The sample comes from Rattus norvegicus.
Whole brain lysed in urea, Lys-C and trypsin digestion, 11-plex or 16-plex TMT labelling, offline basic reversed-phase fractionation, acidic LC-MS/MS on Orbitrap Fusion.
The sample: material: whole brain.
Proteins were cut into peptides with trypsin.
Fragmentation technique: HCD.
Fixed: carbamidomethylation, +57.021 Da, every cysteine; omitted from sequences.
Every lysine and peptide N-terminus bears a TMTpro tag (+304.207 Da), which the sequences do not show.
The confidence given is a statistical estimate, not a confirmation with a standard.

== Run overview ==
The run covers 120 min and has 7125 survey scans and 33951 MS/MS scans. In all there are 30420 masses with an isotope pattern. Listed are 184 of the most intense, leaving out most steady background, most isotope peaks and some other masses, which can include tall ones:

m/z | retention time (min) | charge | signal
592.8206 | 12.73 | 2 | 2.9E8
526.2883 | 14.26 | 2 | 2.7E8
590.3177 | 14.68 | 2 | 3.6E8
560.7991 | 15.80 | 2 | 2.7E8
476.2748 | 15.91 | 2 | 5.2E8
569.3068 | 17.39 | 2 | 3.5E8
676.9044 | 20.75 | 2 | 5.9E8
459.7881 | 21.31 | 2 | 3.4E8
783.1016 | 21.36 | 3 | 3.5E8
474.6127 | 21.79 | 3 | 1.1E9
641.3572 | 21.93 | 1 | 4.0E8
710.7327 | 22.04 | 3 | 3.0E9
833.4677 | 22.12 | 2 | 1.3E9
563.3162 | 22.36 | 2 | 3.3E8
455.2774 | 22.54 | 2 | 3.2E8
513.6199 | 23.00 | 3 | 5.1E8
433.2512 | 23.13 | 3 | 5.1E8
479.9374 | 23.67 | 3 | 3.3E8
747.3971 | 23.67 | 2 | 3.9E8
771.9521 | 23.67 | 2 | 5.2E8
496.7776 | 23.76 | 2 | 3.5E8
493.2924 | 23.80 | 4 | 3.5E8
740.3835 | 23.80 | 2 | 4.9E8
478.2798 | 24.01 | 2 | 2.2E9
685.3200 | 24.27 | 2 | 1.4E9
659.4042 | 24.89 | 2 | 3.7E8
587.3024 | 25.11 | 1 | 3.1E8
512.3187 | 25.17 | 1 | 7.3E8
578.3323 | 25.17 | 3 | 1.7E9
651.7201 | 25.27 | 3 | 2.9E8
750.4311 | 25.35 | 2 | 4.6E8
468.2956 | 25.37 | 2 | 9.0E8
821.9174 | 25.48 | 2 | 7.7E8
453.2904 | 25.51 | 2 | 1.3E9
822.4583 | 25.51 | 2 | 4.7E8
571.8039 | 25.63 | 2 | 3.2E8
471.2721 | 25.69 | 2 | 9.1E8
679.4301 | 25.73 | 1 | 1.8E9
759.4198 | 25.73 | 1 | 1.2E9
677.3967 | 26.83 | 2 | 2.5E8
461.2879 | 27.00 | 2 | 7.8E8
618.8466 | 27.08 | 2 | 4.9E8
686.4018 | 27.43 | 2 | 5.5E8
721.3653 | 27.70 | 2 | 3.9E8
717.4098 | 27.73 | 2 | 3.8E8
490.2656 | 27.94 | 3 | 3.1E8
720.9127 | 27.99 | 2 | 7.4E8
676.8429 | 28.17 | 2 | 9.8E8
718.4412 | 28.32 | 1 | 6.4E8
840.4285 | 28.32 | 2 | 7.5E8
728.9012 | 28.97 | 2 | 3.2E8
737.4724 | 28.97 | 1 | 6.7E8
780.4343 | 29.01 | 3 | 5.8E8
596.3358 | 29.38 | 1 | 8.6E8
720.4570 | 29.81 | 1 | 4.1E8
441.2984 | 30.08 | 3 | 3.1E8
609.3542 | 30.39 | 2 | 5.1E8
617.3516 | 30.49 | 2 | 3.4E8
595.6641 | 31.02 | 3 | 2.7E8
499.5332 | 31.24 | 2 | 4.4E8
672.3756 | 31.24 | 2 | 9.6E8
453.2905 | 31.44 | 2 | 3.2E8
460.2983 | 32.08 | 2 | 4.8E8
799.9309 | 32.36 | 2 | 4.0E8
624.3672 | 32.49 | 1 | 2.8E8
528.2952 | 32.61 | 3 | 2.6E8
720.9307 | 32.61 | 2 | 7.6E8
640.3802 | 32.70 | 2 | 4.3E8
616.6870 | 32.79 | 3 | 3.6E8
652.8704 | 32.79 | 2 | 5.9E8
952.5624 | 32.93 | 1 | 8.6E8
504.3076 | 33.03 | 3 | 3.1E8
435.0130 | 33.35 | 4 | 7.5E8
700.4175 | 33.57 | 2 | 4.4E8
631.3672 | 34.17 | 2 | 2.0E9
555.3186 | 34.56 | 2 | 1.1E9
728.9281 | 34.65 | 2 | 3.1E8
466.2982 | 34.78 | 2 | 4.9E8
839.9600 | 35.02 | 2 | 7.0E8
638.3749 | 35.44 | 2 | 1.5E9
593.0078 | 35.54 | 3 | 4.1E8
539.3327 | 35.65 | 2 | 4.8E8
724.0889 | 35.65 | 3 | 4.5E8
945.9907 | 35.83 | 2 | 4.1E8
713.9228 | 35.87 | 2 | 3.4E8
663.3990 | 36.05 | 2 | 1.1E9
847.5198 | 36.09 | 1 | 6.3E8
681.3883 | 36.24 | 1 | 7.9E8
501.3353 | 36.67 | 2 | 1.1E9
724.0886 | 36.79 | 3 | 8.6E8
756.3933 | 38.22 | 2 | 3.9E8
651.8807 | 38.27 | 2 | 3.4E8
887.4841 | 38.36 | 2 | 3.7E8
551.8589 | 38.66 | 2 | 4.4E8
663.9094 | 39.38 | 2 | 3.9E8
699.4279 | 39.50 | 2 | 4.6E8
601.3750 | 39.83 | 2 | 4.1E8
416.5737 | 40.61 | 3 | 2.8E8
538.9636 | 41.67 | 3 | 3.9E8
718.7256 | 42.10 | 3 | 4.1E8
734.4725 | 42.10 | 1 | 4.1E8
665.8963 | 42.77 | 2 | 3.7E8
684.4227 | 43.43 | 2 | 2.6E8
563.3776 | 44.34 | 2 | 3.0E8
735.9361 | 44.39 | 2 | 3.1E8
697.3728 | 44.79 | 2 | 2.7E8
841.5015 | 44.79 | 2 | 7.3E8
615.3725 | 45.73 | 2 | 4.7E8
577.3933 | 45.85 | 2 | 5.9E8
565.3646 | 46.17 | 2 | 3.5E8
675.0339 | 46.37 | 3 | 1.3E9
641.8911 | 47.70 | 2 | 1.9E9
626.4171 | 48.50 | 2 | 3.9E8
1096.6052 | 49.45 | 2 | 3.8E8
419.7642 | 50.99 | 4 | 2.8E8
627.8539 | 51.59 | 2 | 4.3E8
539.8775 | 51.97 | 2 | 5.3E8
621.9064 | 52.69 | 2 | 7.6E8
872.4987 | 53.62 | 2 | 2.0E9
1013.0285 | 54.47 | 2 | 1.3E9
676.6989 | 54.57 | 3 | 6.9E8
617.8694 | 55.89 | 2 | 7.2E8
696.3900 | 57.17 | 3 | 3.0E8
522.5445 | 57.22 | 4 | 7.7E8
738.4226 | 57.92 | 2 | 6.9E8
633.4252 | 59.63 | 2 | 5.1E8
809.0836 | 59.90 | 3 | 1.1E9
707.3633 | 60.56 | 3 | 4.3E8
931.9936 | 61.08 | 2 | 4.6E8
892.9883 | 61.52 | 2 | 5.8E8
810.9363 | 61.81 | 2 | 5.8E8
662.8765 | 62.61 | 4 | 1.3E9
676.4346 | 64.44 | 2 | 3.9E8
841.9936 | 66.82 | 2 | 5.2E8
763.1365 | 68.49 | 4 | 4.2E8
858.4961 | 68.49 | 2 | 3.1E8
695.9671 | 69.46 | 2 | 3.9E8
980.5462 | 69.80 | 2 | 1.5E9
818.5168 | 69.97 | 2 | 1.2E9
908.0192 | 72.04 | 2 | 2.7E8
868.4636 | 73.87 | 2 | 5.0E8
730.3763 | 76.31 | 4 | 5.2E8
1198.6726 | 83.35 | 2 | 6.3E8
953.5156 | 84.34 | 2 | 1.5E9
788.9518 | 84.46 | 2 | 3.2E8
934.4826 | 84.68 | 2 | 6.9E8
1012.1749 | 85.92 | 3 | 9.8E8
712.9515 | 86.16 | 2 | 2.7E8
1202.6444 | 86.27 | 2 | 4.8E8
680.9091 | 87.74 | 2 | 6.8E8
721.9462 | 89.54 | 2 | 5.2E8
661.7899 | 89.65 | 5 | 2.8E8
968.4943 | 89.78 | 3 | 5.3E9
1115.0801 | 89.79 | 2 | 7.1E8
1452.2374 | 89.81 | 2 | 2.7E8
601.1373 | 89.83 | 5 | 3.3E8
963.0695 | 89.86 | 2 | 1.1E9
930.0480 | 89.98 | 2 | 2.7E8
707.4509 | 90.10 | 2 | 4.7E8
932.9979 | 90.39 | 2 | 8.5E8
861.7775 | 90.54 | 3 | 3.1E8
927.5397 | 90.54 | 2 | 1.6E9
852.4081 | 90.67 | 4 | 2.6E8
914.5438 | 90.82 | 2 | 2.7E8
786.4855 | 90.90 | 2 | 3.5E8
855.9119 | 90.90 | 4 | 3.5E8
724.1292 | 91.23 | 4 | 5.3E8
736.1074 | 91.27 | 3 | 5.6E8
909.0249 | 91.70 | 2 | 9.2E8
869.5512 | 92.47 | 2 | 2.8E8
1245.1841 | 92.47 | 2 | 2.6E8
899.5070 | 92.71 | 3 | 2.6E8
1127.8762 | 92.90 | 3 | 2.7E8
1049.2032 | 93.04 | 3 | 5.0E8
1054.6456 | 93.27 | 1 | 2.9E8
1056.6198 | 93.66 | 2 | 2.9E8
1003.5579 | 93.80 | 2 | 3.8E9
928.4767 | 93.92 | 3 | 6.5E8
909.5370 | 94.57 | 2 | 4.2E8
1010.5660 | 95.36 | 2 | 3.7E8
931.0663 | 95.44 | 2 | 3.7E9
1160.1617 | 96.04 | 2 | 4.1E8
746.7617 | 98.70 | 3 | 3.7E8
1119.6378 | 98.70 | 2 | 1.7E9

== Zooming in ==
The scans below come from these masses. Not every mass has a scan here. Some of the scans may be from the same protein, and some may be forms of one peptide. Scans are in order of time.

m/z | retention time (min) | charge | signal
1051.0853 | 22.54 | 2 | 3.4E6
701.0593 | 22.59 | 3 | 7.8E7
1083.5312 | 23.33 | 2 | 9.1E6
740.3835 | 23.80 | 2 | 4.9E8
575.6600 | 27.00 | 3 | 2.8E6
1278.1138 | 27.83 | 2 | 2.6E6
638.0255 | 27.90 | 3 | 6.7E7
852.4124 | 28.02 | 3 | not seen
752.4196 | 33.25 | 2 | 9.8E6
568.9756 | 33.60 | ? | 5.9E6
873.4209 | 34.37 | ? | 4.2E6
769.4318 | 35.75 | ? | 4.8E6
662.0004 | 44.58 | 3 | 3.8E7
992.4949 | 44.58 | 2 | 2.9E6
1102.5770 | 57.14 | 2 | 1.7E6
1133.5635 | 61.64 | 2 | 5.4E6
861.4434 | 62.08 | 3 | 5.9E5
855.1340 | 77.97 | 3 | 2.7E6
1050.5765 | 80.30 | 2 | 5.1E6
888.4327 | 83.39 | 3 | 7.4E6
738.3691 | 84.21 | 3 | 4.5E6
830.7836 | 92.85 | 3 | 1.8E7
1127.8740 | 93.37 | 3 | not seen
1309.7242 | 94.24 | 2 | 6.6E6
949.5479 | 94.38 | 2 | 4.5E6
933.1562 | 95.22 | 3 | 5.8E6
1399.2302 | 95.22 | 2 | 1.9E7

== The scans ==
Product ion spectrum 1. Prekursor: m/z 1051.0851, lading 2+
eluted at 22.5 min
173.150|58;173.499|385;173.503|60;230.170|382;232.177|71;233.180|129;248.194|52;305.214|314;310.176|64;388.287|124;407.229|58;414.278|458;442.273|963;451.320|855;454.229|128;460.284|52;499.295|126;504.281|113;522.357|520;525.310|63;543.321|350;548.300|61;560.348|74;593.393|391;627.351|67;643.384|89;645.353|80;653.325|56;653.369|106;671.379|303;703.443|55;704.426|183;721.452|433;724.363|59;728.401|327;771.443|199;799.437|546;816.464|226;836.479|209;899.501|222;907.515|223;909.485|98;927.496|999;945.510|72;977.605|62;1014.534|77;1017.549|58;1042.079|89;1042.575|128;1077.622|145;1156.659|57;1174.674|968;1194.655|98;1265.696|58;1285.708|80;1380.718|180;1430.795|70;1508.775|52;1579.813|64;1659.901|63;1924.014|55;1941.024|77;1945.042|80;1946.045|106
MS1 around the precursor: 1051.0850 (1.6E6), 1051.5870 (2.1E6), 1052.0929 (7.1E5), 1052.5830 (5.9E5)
Assignments: y1 (451.320); y2 (522.357); y3 (593.393); y4 (721.452); y5 (836.479); y6 (907.515); y8 (1077.622); y9 (1174.674); y12 (1430.795); y14 (1659.901); b1 (442.273); b2 (543.321); b3 (671.379); b4 (728.401); b5 (799.437); b6 (927.496); b9 (1194.655); b10 (1265.696); b11 (1380.718); b12 (1508.775); b13 (1579.813); y4-H2O (703.443); y4-NH3 (704.426); y9-H2O (1156.659); y10-NH3 (1285.708); b2-H2O (525.310); b3-H2O (653.369); b6-H2O (909.485); a1 (414.278); a3 (643.384); a5 (771.443); a6 (899.501); precursor-H2O++ (1042.079); precursor-NH3++ (1042.575); internal-PGLAD (454.229); cleaved tag (305.214)
Call: HTQGAQPGLADQAAK (very high)
From: SRC kinase signaling inhibitor 1 (Srcin1, Q9QXY2)

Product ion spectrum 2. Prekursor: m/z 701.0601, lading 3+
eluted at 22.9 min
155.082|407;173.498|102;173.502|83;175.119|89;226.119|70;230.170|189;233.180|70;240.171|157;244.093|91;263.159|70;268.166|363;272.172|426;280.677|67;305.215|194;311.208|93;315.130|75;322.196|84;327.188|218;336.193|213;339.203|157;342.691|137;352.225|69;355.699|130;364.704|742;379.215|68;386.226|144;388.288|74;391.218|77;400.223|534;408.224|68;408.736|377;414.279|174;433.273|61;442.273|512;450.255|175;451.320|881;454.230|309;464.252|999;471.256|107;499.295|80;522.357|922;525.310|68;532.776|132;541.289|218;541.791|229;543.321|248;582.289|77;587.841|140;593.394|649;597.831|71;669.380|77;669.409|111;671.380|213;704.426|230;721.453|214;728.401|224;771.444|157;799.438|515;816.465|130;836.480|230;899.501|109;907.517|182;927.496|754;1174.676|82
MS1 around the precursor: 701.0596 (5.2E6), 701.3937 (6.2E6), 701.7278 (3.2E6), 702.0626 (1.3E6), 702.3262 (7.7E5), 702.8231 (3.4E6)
The same neutral mass as scan 1, in a different charge state and at about the same time. Shared peaks include scan 1's b6, y1, y2, y3, y4, y5, y6 and y9.
Assignments: y1 (451.320); y2 (522.357); y3 (593.394); y4 (721.453); y5 (836.480); y6 (907.517); y9 (1174.676); y9++ (587.841); b1 (442.273); b2 (543.321); b3 (671.380); b3++ (336.193); b4 (728.401); b4++ (364.704); b5 (799.438); b5++ (400.223); b6 (927.496); b6++ (464.252); b8++ (541.289); b9++ (597.831); y4-NH3 (704.426); b2-H2O (525.310); b2-H2O++ (263.159); b3-H2O++ (327.188); b4-H2O++ (355.699); b5-H2O++ (391.218); b8-NH3++ (532.776); a1 (414.279); a5 (771.444); a6 (899.501); internal-PG (155.082); internal-QP (226.119); internal-DQ (244.093); internal-PGL (268.166); internal-ADQ (315.130); internal-PGLA (339.203); internal-PGLAD (454.230); internal-PGLADQ (582.289); cleaved tag (305.215); b8++ 13C (541.791)
Call: HTQGAQPGLADQAAK (very high)
From: SRC kinase signaling inhibitor 1 (Srcin1, Q9QXY2)

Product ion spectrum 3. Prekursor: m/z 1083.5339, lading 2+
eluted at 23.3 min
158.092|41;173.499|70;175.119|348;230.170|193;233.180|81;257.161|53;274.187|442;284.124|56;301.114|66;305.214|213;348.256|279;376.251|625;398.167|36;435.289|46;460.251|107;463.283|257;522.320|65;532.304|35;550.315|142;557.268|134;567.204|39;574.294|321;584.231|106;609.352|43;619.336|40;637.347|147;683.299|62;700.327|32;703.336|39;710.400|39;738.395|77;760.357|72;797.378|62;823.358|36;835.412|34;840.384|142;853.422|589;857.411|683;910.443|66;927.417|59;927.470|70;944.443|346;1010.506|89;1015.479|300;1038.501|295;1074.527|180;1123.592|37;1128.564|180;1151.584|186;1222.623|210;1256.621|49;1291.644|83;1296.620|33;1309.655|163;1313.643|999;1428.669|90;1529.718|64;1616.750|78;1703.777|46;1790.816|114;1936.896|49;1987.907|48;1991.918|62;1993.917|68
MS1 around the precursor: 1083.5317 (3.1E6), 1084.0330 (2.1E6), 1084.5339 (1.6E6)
Assignments: y1 (175.119); y2 (274.187); y4 (460.251); y5 (574.294); y6 (703.336); y7 (760.357); y8 (857.411); y9 (944.443); y10 (1015.479); y11 (1128.564); y12 (1256.621); y13 (1313.643); y14 (1428.669); y15 (1529.718); y16 (1616.750); y17 (1703.777); y18 (1790.816); b1 (376.251); b2 (463.283); b3 (550.315); b4 (637.347); b5 (738.395); b6 (853.422); b7 (910.443); b8 (1038.501); b9 (1151.584); b10 (1222.623); b11 (1309.655); y1-NH3 (158.092); y2-NH3 (257.161); y5-NH3 (557.268); y8-NH3 (840.384); y9-NH3 (927.417); y13-NH3 (1296.620); b3-H2O (532.304); b4-H2O (619.336); b6-H2O (835.412); b11-H2O (1291.644); a1 (348.256); a2 (435.289); a3 (522.320); a4 (609.352); a5 (710.400); a8 (1010.506); a9 (1123.592); precursor-H2O++ (1074.527); internal-PGE (284.124); internal-DGQ (301.114); internal-PGEN (398.167); internal-PGENGE (584.231); cleaved tag (305.214)
Call: ASSSTDGQLASPGENGEVR (very high)
From: Protein kinase C epsilon type (Prkce, P09216)

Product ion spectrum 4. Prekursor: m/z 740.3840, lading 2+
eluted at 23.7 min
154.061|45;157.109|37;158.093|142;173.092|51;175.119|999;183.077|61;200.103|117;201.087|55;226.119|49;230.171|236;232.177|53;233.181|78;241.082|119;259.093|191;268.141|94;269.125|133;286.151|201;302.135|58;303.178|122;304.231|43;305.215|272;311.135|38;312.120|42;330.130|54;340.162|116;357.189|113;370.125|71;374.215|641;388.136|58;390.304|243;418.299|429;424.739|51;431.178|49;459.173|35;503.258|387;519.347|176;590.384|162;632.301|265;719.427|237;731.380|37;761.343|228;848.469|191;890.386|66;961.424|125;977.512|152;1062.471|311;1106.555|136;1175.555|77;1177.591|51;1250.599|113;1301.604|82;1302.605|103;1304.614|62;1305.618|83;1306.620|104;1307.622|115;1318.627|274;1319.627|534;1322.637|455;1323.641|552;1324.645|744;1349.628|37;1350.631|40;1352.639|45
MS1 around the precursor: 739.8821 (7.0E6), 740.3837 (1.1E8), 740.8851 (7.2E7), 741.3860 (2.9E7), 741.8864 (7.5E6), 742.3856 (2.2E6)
Assignments: y1 (175.119); y2 (303.178); y3 (374.215); y4 (503.258); y5 (632.301); y6 (761.343); y7 (890.386); y8 (961.424); y9 (1062.471); b1 (418.299); b2 (519.347); b3 (590.384); b4 (719.427); b5 (848.469); b6 (977.512); b7 (1106.555); b8 (1177.591); y1-H2O (157.109); y1-NH3 (158.093); y2-NH3 (286.151); y3-NH3 (357.189); a1 (390.304); precursor-H2O++ (731.380); internal-TA (173.092); internal-AE-H2O (183.077); internal-AQ (200.103); internal-AE (201.087); internal-EE-H2O (241.082); internal-EE (259.093); internal-TAE (302.135); internal-AEE-H2O (312.120); internal-AEE (330.130); internal-EEE-H2O (370.125); internal-EEE (388.136); internal-TAEE (431.178); internal-AEEE (459.173); cleaved tag (305.215)
Call: LTAEEEEAQR (very high)
From: Sodium/calcium exchanger 2 (Slc8a2, P48768)

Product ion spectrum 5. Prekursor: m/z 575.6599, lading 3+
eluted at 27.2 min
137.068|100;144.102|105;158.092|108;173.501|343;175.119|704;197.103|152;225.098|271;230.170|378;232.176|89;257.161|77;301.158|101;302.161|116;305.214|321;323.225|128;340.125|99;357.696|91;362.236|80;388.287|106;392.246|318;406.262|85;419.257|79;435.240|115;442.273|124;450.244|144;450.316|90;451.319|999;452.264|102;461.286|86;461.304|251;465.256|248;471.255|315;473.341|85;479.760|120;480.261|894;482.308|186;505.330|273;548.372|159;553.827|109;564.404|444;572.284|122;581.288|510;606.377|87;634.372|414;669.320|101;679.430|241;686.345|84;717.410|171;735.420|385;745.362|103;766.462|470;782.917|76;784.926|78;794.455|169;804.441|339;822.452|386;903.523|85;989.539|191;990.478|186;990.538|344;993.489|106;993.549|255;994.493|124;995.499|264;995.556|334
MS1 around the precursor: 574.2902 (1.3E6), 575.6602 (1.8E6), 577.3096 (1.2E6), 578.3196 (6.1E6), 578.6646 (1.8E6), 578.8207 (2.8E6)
Assignments: y1 (451.319); y2 (564.404); y3 (679.430); y4 (766.462); y5 (903.523); y5++ (452.264); b1 (392.246); b2 (505.330); b3 (634.372); b4 (735.420); b5 (822.452); b6++ (480.261); b8++ (581.288); b4-H2O (717.410); b5-H2O (804.441); b6-H2O++ (471.255); b8-H2O++ (572.284); a3 (606.377); a5 (794.455); internal-SH-CO (197.103); internal-SH (225.098); internal-HSD (340.125); cleaved tag (305.214)
Call: SLETSHSDIK (very high)
From: Leukemia inhibitory factor receptor (Lifr, O70535)

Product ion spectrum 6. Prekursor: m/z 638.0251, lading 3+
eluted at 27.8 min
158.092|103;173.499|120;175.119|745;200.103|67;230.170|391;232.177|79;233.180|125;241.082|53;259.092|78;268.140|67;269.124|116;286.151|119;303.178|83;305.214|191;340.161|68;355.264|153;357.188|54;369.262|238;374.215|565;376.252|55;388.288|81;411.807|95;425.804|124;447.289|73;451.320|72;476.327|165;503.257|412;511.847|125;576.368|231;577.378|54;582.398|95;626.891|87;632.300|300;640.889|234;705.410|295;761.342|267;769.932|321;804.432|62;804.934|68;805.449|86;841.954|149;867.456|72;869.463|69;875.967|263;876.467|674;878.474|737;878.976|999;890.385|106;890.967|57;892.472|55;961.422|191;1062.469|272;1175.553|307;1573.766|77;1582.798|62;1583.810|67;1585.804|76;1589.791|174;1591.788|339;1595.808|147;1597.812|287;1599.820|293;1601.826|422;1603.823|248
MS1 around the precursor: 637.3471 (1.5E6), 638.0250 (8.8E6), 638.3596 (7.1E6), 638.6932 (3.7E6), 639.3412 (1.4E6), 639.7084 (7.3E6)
Compared with scan 4, this peptide measures about 432.30 Da heavier. Shared peaks include that scan's y2, y3, y4, y5, y6, y7, y8 and y9.
Assignments: y1 (175.119); y2 (303.178); y3 (374.215); y4 (503.257); y5 (632.300); y6 (761.342); y7 (890.385); y8 (961.422); y9 (1062.469); y10 (1175.553); b1++ (369.262); b2++ (425.804); b3++ (476.327); b4++ (511.847); b5++ (576.368); b6++ (640.889); b7++ (705.410); b8++ (769.932); b9++ (805.449); y1-NH3 (158.092); y2-NH3 (286.151); y3-NH3 (357.188); internal-AQ (200.103); internal-EE-H2O (241.082); internal-EE (259.092); cleaved tag (305.214)
Call: KLTAEEEEAQR (very high)
From: Sodium/calcium exchanger 2 (Slc8a2, P48768)

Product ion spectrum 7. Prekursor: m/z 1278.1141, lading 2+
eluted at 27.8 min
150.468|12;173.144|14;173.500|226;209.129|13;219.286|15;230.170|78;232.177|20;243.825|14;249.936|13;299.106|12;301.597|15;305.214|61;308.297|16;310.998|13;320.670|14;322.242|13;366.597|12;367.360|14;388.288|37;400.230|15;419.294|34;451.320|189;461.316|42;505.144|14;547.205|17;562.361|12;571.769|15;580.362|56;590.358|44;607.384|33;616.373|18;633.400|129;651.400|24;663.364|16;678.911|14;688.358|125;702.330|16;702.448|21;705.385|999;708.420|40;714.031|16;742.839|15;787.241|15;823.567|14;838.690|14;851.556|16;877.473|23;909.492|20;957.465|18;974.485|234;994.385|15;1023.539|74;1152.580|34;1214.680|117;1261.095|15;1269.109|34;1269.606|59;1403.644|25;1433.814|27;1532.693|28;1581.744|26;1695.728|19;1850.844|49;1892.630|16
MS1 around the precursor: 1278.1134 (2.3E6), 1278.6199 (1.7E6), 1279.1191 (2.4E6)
Assignments: y1 (451.320); y2 (580.362); y3 (651.400); y4 (708.420); y7 (909.492); y9 (1023.539); y10 (1152.580); y13 (1581.744); y16 (1850.844); b1 (461.316); b2 (590.358); b3 (705.385); b6 (974.485); b9 (1403.644); b9++ (702.330); b10 (1532.693); b3-NH3 (688.358); b6-NH3 (957.465); a2 (562.361); precursor-H2O++ (1269.109); precursor-NH3++ (1269.606); cleaved tag (305.214)
Call: REDPGDNWEEGGGGSGAEK (very high)
From: Protein CDV3 homolog (Cdv3, Q5XIM5)

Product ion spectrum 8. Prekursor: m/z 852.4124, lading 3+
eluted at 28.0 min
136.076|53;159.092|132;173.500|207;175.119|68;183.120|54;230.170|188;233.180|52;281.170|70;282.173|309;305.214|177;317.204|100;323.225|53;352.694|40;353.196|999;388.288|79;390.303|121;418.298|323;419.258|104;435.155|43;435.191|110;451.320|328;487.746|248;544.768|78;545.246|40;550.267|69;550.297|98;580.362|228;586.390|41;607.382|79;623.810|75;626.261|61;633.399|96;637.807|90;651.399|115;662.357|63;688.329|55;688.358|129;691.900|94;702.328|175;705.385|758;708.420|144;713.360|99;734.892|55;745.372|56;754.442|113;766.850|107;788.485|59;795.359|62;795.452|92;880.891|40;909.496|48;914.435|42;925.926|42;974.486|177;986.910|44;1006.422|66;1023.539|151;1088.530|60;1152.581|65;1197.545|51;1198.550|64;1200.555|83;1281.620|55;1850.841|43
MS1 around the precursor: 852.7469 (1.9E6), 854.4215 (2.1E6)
The same neutral mass as scan 7, in a different charge state and at about the same time. Shared peaks include that scan's y1, y2, y3, y4, y7, y9, y10 and y16.
Assignments: y1 (451.320); y2 (580.362); y3 (651.399); y4 (708.420); y5 (795.452); y7 (909.496); y9 (1023.539); y10 (1152.581); y11 (1281.620); y16 (1850.841); y16++ (925.926); b3 (705.385); b3++ (353.196); b6 (974.486); b6++ (487.746); b7 (1088.530); b7++ (544.768); b8++ (637.807); b9++ (702.328); b10++ (766.850); b11++ (795.359); b14++ (880.891); y2-NH3++ (282.173); b3-NH3 (688.358); imm W (159.092); cleaved tag (305.214)
Call: REDPGDNWEEGGGGSGAEK (very high)
From: Protein CDV3 homolog (Cdv3, Q5XIM5)

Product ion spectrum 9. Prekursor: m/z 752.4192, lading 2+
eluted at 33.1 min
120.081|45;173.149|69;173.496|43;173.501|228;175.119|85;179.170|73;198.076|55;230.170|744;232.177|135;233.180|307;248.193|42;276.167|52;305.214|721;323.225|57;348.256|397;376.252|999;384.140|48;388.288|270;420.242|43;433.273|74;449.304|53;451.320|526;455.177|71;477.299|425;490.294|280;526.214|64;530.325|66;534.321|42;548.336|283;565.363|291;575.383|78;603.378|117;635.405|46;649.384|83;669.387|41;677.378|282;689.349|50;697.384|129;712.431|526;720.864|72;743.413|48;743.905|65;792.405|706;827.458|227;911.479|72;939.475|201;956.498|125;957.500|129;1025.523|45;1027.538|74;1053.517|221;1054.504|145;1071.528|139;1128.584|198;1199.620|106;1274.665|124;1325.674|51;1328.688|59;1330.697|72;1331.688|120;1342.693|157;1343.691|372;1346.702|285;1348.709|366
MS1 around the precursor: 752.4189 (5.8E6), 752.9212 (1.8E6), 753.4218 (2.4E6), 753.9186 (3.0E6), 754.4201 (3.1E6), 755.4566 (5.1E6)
Assignments: y1 (451.320); y2 (565.363); y3 (712.431); y4 (827.458); y5 (956.498); y6 (1027.538); y7 (1128.584); b1 (376.252); b2 (477.299); b3 (548.336); b4 (677.378); b5 (792.405); b6 (939.475); b7 (1053.517); b3-H2O (530.325); a1 (348.256); a2 (449.304); a4 (649.384); a6 (911.479); a7 (1025.523); precursor-H2O++ (743.413); precursor-NH3++ (743.905); imm F (120.081); cleaved tag (305.214); y5 13C (957.500)
Call: ATAEDFNK (very high)
From: Engulfment and cell motility 2 (Elmo2, A0A8I6G6K9)

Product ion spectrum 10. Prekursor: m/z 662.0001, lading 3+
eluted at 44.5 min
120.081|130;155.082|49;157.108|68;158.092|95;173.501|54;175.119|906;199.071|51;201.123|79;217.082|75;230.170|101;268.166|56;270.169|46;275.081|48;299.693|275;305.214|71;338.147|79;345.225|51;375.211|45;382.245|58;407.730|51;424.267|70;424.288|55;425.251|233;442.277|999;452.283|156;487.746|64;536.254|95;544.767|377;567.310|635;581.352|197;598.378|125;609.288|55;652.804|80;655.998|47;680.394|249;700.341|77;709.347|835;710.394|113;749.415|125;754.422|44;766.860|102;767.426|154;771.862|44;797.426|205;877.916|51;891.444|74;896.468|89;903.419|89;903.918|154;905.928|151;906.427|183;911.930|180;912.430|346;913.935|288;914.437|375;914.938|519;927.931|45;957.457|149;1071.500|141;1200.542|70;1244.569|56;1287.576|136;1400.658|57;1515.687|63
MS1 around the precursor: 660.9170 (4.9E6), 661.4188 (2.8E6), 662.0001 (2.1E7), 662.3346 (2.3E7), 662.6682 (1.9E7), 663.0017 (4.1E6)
Assignments: y1 (175.119); y3 (345.225); y4 (442.277); y5 (598.378); y5++ (299.693); y7++ (407.730); y8++ (487.746); y9++ (544.767); y10++ (609.288); y11++ (652.804); y12++ (709.347); y13++ (766.860); b1 (452.283); b2 (567.310); b3 (680.394); b4 (767.426); b5 (896.468); b10++ (771.862); y1-H2O (157.108); y1-NH3 (158.092); y4-H2O (424.267); y4-NH3 (425.251); y5-NH3 (581.352); y6-NH3 (710.394); y7-NH3 (797.426); y8-NH3 (957.457); y9-NH3 (1071.500); y9-NH3++ (536.254); y10-NH3 (1200.542); y11-NH3 (1287.576); y12-NH3 (1400.658); y12-H2O++ (700.341); y13-NH3 (1515.687); b4-H2O (749.415); a1 (424.288); precursor-H2O+++ (655.998); internal-PG (155.082); internal-SE-H2O (199.071); internal-LS (201.123); internal-SE (217.082); internal-PGL (268.166); internal-NC (275.081); imm F (120.081); cleaved tag (305.214)
Call: FDLSENCSERPGLR (very high)
From: Dynactin subunit 1 (Dctn1, P28023)

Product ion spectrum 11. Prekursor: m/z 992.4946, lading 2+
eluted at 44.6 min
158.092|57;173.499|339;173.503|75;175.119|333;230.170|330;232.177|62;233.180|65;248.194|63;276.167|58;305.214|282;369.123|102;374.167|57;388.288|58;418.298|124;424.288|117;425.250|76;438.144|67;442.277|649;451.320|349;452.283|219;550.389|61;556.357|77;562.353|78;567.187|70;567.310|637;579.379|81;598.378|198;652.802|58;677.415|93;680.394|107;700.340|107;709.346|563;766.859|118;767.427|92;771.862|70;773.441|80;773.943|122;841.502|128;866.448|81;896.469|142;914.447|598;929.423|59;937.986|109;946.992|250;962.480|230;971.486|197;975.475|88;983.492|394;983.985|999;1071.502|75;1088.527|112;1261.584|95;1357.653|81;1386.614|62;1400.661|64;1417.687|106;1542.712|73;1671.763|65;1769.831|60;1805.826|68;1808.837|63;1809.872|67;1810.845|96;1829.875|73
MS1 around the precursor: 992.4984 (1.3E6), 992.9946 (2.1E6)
The same neutral mass as scan 10, at another charge and at about the same time. Shared peaks include scan 10's b5, b10++, y1, y4, y5, y11++, y12++ and y13++.
Assignments: y1 (175.119); y4 (442.277); y5 (598.378); y9 (1088.527); y11++ (652.802); y12 (1417.687); y12++ (709.346); y13++ (766.859); b1 (452.283); b2 (567.310); b3 (680.394); b4 (767.427); b5 (896.469); b9 (1386.614); b10 (1542.712); b10++ (771.862); b13 (1809.872); y1-NH3 (158.092); y4-NH3 (425.250); y9-NH3 (1071.502); y12-NH3 (1400.661); y12-H2O++ (700.340); a1 (424.288); precursor-H2O++ (983.492); precursor-NH3++ (983.985); cleaved tag (305.214)
Call: FDLSENCSERPGLR (very high)
From: Dynactin subunit 1 (Dctn1, P28023)

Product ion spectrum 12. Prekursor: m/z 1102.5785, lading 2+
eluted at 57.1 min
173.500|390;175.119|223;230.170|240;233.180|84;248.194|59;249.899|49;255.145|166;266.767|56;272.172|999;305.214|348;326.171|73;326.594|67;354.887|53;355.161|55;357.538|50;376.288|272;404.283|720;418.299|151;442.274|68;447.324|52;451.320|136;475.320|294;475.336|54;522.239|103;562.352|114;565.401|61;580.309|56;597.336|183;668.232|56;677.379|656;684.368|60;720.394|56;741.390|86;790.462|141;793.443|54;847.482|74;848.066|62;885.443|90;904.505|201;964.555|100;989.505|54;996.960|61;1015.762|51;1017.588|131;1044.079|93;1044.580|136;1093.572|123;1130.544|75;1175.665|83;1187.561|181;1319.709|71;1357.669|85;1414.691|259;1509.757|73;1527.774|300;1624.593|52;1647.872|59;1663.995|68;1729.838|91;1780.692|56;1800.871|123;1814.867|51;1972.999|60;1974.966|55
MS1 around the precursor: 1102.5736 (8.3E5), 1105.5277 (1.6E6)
Assignments: y1 (175.119); y2 (272.172); y5 (597.336); y6 (684.368); y7 (741.390); y9 (885.443); y12 (1130.544); y13 (1187.561); y15 (1357.669); y16 (1414.691); y17 (1527.774); y19 (1729.838); y20 (1800.871); b1 (404.283); b2 (475.320); b3 (562.352); b4 (677.379); b5 (790.462); b6 (847.482); b7 (904.505); b8 (1017.588); b10 (1175.665); b12 (1319.709); y2-NH3 (255.145); y5-NH3 (580.309); y17-H2O (1509.757); a1 (376.288); a2 (447.324); precursor-H2O++ (1093.572); internal-PVE (326.171); cleaved tag (305.214)
Call: VASDLGGLGTGSGSGSPVEPR (very high)
From: Multiple epidermal growth factor-like domains protein 8 (Megf8, Q9QYP0)

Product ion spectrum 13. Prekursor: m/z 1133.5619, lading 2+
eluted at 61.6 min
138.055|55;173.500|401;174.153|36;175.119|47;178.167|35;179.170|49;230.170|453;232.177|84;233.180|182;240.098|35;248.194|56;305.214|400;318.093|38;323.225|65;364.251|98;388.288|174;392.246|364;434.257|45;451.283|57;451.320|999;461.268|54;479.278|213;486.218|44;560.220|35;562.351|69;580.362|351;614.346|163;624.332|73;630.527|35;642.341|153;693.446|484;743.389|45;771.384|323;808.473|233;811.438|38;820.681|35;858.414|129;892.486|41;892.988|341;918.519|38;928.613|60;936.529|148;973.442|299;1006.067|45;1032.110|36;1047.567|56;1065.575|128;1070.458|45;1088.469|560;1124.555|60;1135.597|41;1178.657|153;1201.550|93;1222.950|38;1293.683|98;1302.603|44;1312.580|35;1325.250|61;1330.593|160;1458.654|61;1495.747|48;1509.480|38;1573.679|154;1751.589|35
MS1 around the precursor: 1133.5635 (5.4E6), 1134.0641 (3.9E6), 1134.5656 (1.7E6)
Assignments: y1 (451.320); y2 (580.362); y3 (693.446); y4 (808.473); y5 (936.529); y6 (1065.575); y7 (1178.657); y8 (1293.683); y10 (1495.747); b1 (392.246); b2 (479.278); b3 (642.341); b4 (771.384); b5 (858.414); b6 (973.442); b7 (1088.469); b8 (1201.550); b9 (1330.593); b10 (1458.654); b11 (1573.679); y2-H2O (562.351); y5-H2O (918.519); y6-H2O (1047.567); b2-H2O (461.268); b3-H2O (624.332); b7-H2O (1070.458); b9-H2O (1312.580); a1 (364.251); a2 (451.283); a3 (614.346); a4 (743.389); a9 (1302.603); precursor-H2O++ (1124.555); internal-SDD (318.093); internal-DLEQ (486.218); cleaved tag (305.214)
Call: SSYESDDLEQDLEK (very high)
From: Angiotensin-converting enzyme (Ace, P47820)

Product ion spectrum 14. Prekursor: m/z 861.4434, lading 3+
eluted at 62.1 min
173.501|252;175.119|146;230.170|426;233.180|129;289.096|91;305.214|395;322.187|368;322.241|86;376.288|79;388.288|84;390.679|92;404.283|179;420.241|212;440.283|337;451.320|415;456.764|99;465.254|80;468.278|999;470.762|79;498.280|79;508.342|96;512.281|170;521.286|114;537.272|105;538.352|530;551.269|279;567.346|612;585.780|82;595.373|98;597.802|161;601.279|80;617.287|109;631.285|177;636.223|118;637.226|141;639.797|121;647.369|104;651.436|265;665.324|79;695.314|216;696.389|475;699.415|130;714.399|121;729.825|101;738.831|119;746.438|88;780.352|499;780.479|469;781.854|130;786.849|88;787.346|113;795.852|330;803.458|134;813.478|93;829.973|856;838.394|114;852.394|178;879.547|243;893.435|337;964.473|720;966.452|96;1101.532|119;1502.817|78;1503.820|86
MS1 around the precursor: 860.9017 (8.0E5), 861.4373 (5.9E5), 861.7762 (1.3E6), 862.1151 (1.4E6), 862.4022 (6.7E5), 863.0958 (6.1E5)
Assignments: y1 (451.320); y2 (538.352); y3 (651.436); y4 (780.479); y5 (879.547); b3 (665.324); b4 (780.352); b5 (893.435); b6 (964.473); b7 (1101.532); b7++ (551.269); b8++ (631.285); b9++ (695.314); b10++ (738.831); b11++ (795.852); b12++ (852.394); b14++ (966.452); b10-H2O++ (729.825); b11-H2O++ (786.849); b11-NH3++ (787.346); internal-CQ (289.096); internal-LAH (322.187); cleaved tag (305.214)
Call: CAEDLAHCQSNLVELSK (very high)
From: Oxysterol-binding protein (Osbpl6, A6HMH4)

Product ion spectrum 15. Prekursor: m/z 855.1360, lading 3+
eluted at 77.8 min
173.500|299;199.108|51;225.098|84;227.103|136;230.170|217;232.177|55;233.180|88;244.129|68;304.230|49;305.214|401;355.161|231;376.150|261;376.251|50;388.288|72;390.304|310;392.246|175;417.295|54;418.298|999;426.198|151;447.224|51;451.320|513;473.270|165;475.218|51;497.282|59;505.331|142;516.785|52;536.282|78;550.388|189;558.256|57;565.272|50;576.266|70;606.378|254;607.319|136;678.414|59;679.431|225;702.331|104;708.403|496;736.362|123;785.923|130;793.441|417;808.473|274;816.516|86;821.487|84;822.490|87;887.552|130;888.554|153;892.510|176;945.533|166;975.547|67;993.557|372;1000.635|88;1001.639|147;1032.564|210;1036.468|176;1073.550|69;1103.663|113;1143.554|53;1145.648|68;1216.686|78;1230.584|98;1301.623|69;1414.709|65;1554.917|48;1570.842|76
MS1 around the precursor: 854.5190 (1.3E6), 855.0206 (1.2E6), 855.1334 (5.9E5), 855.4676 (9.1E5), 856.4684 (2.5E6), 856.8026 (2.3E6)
Assignments: y1 (451.320); y2 (550.388); y3 (679.431); y4 (808.473); y5 (945.533); y5++ (473.270); y6 (1032.564); y6++ (516.785); y7 (1145.648); y8 (1216.686); y11 (1570.842); y11++ (785.923); y16++ (1073.550); b1 (418.298); b3 (678.414); b4 (793.441); b5 (892.510); b6 (993.557); b6-H2O (975.547); a1 (390.304); internal-TP (199.108); internal-SH (225.098); internal-PE (227.103); internal-PEQ (355.161); internal-PYD (376.150); internal-PEQA (426.198); internal-PYDV (475.218); internal-PYDVT (576.266); cleaved tag (305.214)
Call: LPYDVTPEQALSHEEVK (very high)
From: IQ motif containing GTPase activating protein 1 (Iqgap1, A0A8I6AJK7)

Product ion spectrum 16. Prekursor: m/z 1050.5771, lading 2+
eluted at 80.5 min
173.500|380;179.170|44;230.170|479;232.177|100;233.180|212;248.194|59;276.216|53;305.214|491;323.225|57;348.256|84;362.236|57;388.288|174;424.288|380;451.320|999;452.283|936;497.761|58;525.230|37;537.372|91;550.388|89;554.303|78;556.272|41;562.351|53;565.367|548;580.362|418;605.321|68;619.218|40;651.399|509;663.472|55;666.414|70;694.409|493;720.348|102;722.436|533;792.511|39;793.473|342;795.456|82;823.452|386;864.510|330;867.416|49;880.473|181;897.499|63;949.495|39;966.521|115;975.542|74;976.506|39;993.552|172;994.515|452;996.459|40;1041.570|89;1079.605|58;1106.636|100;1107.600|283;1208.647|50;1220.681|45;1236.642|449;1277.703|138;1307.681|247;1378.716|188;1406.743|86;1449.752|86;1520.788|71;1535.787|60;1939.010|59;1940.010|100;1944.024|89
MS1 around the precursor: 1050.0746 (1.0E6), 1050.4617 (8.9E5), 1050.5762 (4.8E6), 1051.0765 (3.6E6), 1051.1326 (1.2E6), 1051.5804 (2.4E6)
Assignments: y1 (451.320); y2 (580.362); y3 (651.399); y4 (722.436); y5 (793.473); y6 (864.510); y7 (993.552); y8 (1106.636); y9 (1220.681); y10 (1277.703); y11 (1406.743); y12 (1535.787); b1 (452.283); b2 (565.367); b3 (694.409); b4 (823.452); b5 (880.473); b6 (994.515); b7 (1107.600); b8 (1236.642); b9 (1307.681); b10 (1378.716); b11 (1449.752); b12 (1520.788); y2-H2O (562.351); y7-H2O (975.542); b6-H2O (976.506); a1 (424.288); a2 (537.372); a3 (666.414); a4 (795.456); a6 (966.521); a7 (1079.605); a8 (1208.647); precursor-H2O++ (1041.570); cleaved tag (305.214)
Call: FLEEGNLEAAAAEK (very high)
From: Oxysterol-binding protein (Osbpl6, A6HMH4)

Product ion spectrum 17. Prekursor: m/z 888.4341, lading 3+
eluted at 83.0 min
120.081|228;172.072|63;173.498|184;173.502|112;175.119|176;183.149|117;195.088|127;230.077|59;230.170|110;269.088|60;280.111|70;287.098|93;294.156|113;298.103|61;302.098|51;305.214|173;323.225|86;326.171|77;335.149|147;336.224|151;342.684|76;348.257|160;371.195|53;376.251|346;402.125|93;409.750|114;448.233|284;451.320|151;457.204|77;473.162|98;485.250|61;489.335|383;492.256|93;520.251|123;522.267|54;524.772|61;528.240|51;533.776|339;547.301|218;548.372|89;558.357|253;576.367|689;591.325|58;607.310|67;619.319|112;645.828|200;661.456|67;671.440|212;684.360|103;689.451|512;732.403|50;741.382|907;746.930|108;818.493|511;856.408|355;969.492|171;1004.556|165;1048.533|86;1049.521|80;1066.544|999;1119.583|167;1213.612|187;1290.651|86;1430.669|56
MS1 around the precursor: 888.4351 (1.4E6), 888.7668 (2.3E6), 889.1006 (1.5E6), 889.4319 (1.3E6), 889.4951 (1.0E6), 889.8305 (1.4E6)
Assignments: y1 (175.119); y2 (335.149); y3 (448.233); y4 (547.301); y5 (684.360); y5++ (342.684); y6 (741.382); y6++ (371.195); y7 (856.408); y8 (969.492); y8++ (485.250); y9 (1066.544); y9++ (533.776); y10 (1213.612); y10++ (607.310); y12 (1430.669); b1 (376.251); b2 (489.335); b3 (576.367); b4 (689.451); b5 (818.493); b7 (1004.556); b8 (1119.583); b10 (1290.651); y9-H2O (1048.533); y9-NH3 (1049.521); y9-H2O++ (524.772); b3-H2O (558.357); b4-H2O (671.440); a1 (348.257); a3 (548.372); a4 (661.456); internal-NG (172.072); internal-GH (195.088); internal-DN (230.077); internal-DNG (287.098); internal-GHV (294.156); internal-ADD (302.098); internal-PLD (326.171); internal-DDNG (402.125); internal-PLDGH (520.251); internal-PLDGHV (619.319); imm F (120.081); cleaved tag (305.214)
Call: ALSIEADDNGCFPLDGHVLCR (very high)
From: Zyxin (Zyx, D4A7U1)

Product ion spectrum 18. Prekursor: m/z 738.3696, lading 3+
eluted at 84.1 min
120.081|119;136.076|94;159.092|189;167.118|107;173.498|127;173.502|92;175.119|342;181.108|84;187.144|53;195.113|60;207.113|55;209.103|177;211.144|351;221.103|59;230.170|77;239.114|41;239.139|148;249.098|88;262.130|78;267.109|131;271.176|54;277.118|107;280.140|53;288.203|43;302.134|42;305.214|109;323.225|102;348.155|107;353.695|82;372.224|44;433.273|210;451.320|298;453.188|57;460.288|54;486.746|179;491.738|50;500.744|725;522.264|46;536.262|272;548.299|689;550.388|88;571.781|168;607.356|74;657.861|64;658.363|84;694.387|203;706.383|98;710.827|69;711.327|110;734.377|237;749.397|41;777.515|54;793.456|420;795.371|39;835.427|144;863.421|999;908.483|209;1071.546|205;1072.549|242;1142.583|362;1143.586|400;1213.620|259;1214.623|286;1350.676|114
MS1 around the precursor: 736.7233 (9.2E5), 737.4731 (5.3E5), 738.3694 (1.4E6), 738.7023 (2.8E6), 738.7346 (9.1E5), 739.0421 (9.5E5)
Assignments: y1 (175.119); y2 (288.203); y4 (460.288); y5 (607.356); y6 (694.387); y7 (793.456); y8 (908.483); y9 (1071.546); y10 (1142.583); y11 (1213.620); y12 (1350.676); b1 (433.273); b2 (548.299); b3 (734.377); b4 (863.421); b5++ (500.744); b6++ (536.262); b7++ (571.781); b9++ (710.827); y2-NH3 (271.176); y3-NH3 (372.224); b5-H2O++ (491.738); a3 (706.383); a4 (835.427); internal-HA-CO (181.108); internal-HA (209.103); internal-EH-CO (239.114); internal-EH-H2O (249.098); internal-EH (267.109); internal-HAA (280.140); internal-DVS (302.134); internal-WEH (453.188); imm F (120.081); imm Y (136.076); imm W (159.092); cleaved tag (305.214); b9++ 13C (711.327); y9 13C (1072.549); y10 13C (1143.586); y11 13C (1214.623)
Call: QDWEHAAYDVSFATIR (very high)
From: Signal transducer and activator of transcription 1 (Stat1, A0A0G2JX93)

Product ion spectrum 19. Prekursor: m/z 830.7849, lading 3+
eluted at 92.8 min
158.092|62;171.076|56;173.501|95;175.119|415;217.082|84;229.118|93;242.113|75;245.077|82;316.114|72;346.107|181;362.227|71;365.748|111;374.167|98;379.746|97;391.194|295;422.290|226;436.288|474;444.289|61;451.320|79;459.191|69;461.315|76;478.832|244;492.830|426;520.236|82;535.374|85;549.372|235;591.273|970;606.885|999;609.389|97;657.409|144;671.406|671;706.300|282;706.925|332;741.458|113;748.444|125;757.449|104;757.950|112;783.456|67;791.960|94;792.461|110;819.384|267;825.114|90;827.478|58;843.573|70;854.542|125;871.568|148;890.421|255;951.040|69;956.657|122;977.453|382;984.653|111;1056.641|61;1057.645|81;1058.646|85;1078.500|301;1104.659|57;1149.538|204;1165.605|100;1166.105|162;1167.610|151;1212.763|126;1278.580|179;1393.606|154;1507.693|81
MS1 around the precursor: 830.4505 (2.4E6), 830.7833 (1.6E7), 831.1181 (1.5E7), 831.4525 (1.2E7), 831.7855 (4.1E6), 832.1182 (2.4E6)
Assignments: y1 (175.119); y3 (391.194); y4 (520.236); y5 (591.273); y6 (706.300); y7 (819.384); y8 (890.421); y9 (977.453); y10 (1078.500); y11 (1149.538); y12 (1278.580); y13 (1393.606); b1 (461.315); b4++ (379.746); b5 (871.568); b5++ (436.288); b6 (984.653); b6++ (492.830); b7++ (549.372); b8 (1212.763); b8++ (606.885); b9++ (671.406); b10++ (706.925); b11++ (757.449); y1-NH3 (158.092); y3-NH3 (374.167); b4-NH3 (741.458); b5-NH3 (854.542); b11-H2O++ (748.444); b12-H2O++ (791.960); b13-H2O++ (827.478); a5 (843.573); a6 (956.657); precursor-NH3+++ (825.114); internal-ES (217.082); internal-LD (229.118); internal-DE (245.077); internal-DEA (316.114); b11++ 13C (757.950); b12-H2O++ 13C (792.461)
Call: RPTVLILDEATSALDAESER (very high)
From: Mitochondrial potassium channel ATP-binding subunit (Abcb8, Q5RKI8)

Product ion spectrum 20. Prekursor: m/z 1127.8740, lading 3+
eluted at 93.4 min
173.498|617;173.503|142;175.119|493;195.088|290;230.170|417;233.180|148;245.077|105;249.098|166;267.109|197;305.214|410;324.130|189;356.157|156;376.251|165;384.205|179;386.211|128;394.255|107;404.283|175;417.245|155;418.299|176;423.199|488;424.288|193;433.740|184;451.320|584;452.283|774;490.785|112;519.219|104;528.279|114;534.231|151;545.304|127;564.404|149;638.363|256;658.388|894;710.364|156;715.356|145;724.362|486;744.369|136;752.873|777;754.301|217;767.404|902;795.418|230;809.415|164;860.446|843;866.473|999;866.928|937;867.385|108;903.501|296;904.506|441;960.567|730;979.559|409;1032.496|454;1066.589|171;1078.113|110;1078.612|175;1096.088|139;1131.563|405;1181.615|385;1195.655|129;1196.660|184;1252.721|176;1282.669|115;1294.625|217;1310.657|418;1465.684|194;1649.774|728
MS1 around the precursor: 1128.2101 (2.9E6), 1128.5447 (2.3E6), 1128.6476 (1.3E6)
Assignments: y1 (175.119); y3 (417.245); y4 (545.304); y5 (658.388); y7 (860.446); y9 (1032.496); y10 (1131.563); y11 (1294.625); y13 (1465.684); y15 (1649.774); b1 (452.283); b2 (638.363); b3 (767.404); b4 (866.473); b5 (979.559); b6 (1066.589); b7 (1181.615); b8 (1310.657); b9++ (724.362); b10++ (752.873); b11++ (809.415); b12++ (866.928); y4-NH3 (528.279); b9-H2O++ (715.356); a1 (424.288); a8 (1282.669); internal-HG (195.088); internal-DE (245.077); internal-EH-H2O (249.098); internal-EH (267.109); internal-EHG (324.130); internal-PSGN (356.157); internal-HGID (423.199); internal-PSGNY (519.219); cleaved tag (305.214)
Call: FWEVISDEHGIDPSGNYVGDSDLQLER (very high)
From: Tubulin beta-3 chain (Tubb3, Q4QRB4)

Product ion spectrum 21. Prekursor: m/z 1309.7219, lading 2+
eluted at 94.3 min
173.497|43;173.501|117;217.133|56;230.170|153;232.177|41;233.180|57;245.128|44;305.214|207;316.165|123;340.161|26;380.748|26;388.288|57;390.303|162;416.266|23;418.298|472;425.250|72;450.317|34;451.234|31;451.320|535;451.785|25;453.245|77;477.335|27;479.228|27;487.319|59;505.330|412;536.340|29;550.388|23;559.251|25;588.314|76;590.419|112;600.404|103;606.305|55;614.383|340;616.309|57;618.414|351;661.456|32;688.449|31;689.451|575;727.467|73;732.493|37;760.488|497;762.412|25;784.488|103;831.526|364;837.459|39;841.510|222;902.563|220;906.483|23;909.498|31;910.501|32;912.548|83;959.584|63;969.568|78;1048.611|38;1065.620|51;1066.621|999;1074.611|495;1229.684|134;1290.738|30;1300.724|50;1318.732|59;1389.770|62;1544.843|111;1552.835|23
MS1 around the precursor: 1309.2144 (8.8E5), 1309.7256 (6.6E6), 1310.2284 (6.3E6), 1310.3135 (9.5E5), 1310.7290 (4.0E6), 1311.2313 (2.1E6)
Assignments: y1 (451.320); y2 (614.383); y3 (727.467); y4 (784.488); y5 (841.510); y6 (912.548); y7 (969.568); y8 (1066.621); y9 (1229.684); y10 (1300.724); y12 (1544.843); b1 (418.298); b2 (505.330); b3 (618.414); b4 (689.451); b5 (760.488); b6 (831.526); b7 (902.563); b8 (959.584); b9 (1074.611); b11 (1318.732); b12 (1389.770); b13 (1552.835); b2-H2O (487.319); b3-H2O (600.404); a1 (390.303); a2 (477.335); a3 (590.419); a4 (661.456); a5 (732.493); a11 (1290.738); internal-PF-CO (217.133); internal-PF (245.128); internal-PFA (316.165); internal-PGAGG (340.161); internal-PGAGGL (453.245); internal-PFAY (479.228); cleaved tag (305.214)
Call: LSLAAAAGDPFAYPGAGGLYK (very high)
From: SRC kinase signaling inhibitor 1 (Srcin1, Q9QXY2)

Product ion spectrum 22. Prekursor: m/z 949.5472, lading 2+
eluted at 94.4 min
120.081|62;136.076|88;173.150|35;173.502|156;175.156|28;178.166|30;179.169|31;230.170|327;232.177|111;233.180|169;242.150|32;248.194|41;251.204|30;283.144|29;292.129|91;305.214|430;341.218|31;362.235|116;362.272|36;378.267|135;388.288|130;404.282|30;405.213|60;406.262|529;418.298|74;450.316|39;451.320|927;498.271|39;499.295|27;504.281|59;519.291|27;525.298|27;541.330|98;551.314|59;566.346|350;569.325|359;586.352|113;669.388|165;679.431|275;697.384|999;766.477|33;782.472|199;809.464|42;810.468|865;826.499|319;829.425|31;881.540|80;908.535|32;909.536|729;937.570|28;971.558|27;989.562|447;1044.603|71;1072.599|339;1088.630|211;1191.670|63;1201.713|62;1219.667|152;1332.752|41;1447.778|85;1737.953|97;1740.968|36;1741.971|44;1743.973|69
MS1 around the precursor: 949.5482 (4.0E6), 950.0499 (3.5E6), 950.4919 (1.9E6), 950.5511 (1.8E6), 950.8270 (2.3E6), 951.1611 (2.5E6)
Assignments: y1 (451.320); y2 (566.346); y3 (679.431); y4 (826.499); y5 (989.562); y6 (1088.630); y7 (1201.713); b1 (406.262); b2 (569.325); b3 (697.384); b4 (810.468); b5 (909.536); b6 (1072.599); b7 (1219.667); b8 (1332.752); b9 (1447.778); y5-H2O (971.558); b2-H2O (551.314); a1 (378.267); a2 (541.330); a3 (669.388); a4 (782.472); a5 (881.540); a6 (1044.603); a7 (1191.670); internal-QL (242.150); internal-YQ (292.129); internal-QLV (341.218); internal-YQL (405.213); internal-YQLV (504.281); imm F (120.081); imm Y (136.076); cleaved tag (305.214)
Call: TYQLVYFLDK (very high)
From: Aminopeptidase B (Rnpep, O09175)

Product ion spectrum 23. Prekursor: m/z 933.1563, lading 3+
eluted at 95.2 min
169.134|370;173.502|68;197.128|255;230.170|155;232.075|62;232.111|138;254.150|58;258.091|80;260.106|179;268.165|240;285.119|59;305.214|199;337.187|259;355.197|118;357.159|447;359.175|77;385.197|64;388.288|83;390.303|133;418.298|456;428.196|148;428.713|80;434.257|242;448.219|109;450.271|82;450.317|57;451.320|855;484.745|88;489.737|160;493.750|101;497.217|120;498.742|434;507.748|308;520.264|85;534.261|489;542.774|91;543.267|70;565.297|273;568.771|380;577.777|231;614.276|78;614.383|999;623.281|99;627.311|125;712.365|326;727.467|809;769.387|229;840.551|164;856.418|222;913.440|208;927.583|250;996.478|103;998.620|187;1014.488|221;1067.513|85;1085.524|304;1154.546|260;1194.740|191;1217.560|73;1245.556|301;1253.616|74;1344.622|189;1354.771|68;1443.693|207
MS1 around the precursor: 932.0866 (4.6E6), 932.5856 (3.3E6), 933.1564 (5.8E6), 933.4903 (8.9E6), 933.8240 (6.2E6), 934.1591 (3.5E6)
Assignments: y1 (451.320); y2 (614.383); y3 (727.467); y4 (840.551); y5 (927.583); y6 (998.620); y8 (1194.740); y9 (1354.771); b1 (434.257); b2 (565.297); b3 (712.365); b4 (769.387); b5 (856.418); b6 (913.440); b7 (1014.488); b8 (1085.524); b9 (1245.556); b10 (1344.622); b11 (1443.693); b7-H2O (996.478); b8-H2O (1067.513); a9 (1217.560); internal-PV-CO (169.134); internal-PV (197.128); internal-AC (232.075); internal-CV-CO (232.111); internal-CP (258.091); internal-CV (260.106); internal-PVA (268.165); internal-PVAS (355.197); internal-VCP (357.159); internal-CVV (359.175); internal-CPVA (428.196); cleaved tag (305.214)
Call: EMFGSGTACVVCPVASILYK (very high)
From: Branched-chain-amino-acid aminotransferase, cytosolic (Bcat1, P54690)

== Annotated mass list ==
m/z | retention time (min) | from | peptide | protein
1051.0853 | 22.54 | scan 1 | HTQGAQPGLADQAAK | Srcin1
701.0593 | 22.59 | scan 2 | HTQGAQPGLADQAAK | Srcin1
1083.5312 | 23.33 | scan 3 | ASSSTDGQLASPGENGEVR | Prkce
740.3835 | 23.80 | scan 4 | LTAEEEEAQR | Slc8a2
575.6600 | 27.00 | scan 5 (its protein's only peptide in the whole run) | SLETSHSDIK | Lifr (rests on one peptide)
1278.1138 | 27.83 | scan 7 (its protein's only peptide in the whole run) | REDPGDNWEEGGGGSGAEK | Cdv3 (rests on one peptide)
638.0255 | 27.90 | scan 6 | KLTAEEEEAQR | Slc8a2
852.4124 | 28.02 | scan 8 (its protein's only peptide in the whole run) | REDPGDNWEEGGGGSGAEK | Cdv3 (rests on one peptide)
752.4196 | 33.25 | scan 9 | ATAEDFNK | Elmo2
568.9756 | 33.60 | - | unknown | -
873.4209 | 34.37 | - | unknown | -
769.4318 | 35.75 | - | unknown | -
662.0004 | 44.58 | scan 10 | FDLSENCSERPGLR | Dctn1
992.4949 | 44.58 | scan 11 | FDLSENCSERPGLR | Dctn1
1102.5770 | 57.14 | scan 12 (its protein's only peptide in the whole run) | VASDLGGLGTGSGSGSPVEPR | Megf8 (rests on one peptide)
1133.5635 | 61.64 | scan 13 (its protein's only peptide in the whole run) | SSYESDDLEQDLEK | Ace (rests on one peptide)
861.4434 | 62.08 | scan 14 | CAEDLAHCQSNLVELSK | Osbpl6
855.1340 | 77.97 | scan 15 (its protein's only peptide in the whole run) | LPYDVTPEQALSHEEVK | Iqgap1 (rests on one peptide)
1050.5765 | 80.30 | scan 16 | FLEEGNLEAAAAEK | Osbpl6
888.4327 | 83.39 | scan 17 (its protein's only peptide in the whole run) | ALSIEADDNGCFPLDGHVLCR | Zyx (rests on one peptide)
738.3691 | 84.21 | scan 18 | QDWEHAAYDVSFATIR | Stat1
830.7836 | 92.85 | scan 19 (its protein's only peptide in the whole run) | RPTVLILDEATSALDAESER | Abcb8 (rests on one peptide)
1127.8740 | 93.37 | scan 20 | FWEVISDEHGIDPSGNYVGDSDLQLER | Tubb3
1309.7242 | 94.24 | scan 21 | LSLAAAAGDPFAYPGAGGLYK | Srcin1
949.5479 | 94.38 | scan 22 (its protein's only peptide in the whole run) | TYQLVYFLDK | Rnpep (rests on one peptide)
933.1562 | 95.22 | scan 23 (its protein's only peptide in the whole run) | EMFGSGTACVVCPVASILYK | Bcat1 (rests on one peptide)
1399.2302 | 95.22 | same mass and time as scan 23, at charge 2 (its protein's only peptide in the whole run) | EMFGSGTACVVCPVASILYK | Bcat1 (rests on one peptide)

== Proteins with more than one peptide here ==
- Scans 1, 2 and 21: 2 peptides of SRC kinase signaling inhibitor 1 (Srcin1, Q9QXY2). These scans cover residues 156-170 and 443-463 of its 1197 residues.
- Scans 4 and 6: 2 peptides of Sodium/calcium exchanger 2 (Slc8a2, P48768). These scans cover residues 634-644 of its 921 residues.
- Scans 14 and 16: 2 peptides of Oxysterol-binding protein (Osbpl6, A6HMH4). These scans cover residues 261-277 and 859-872 of its 984 residues.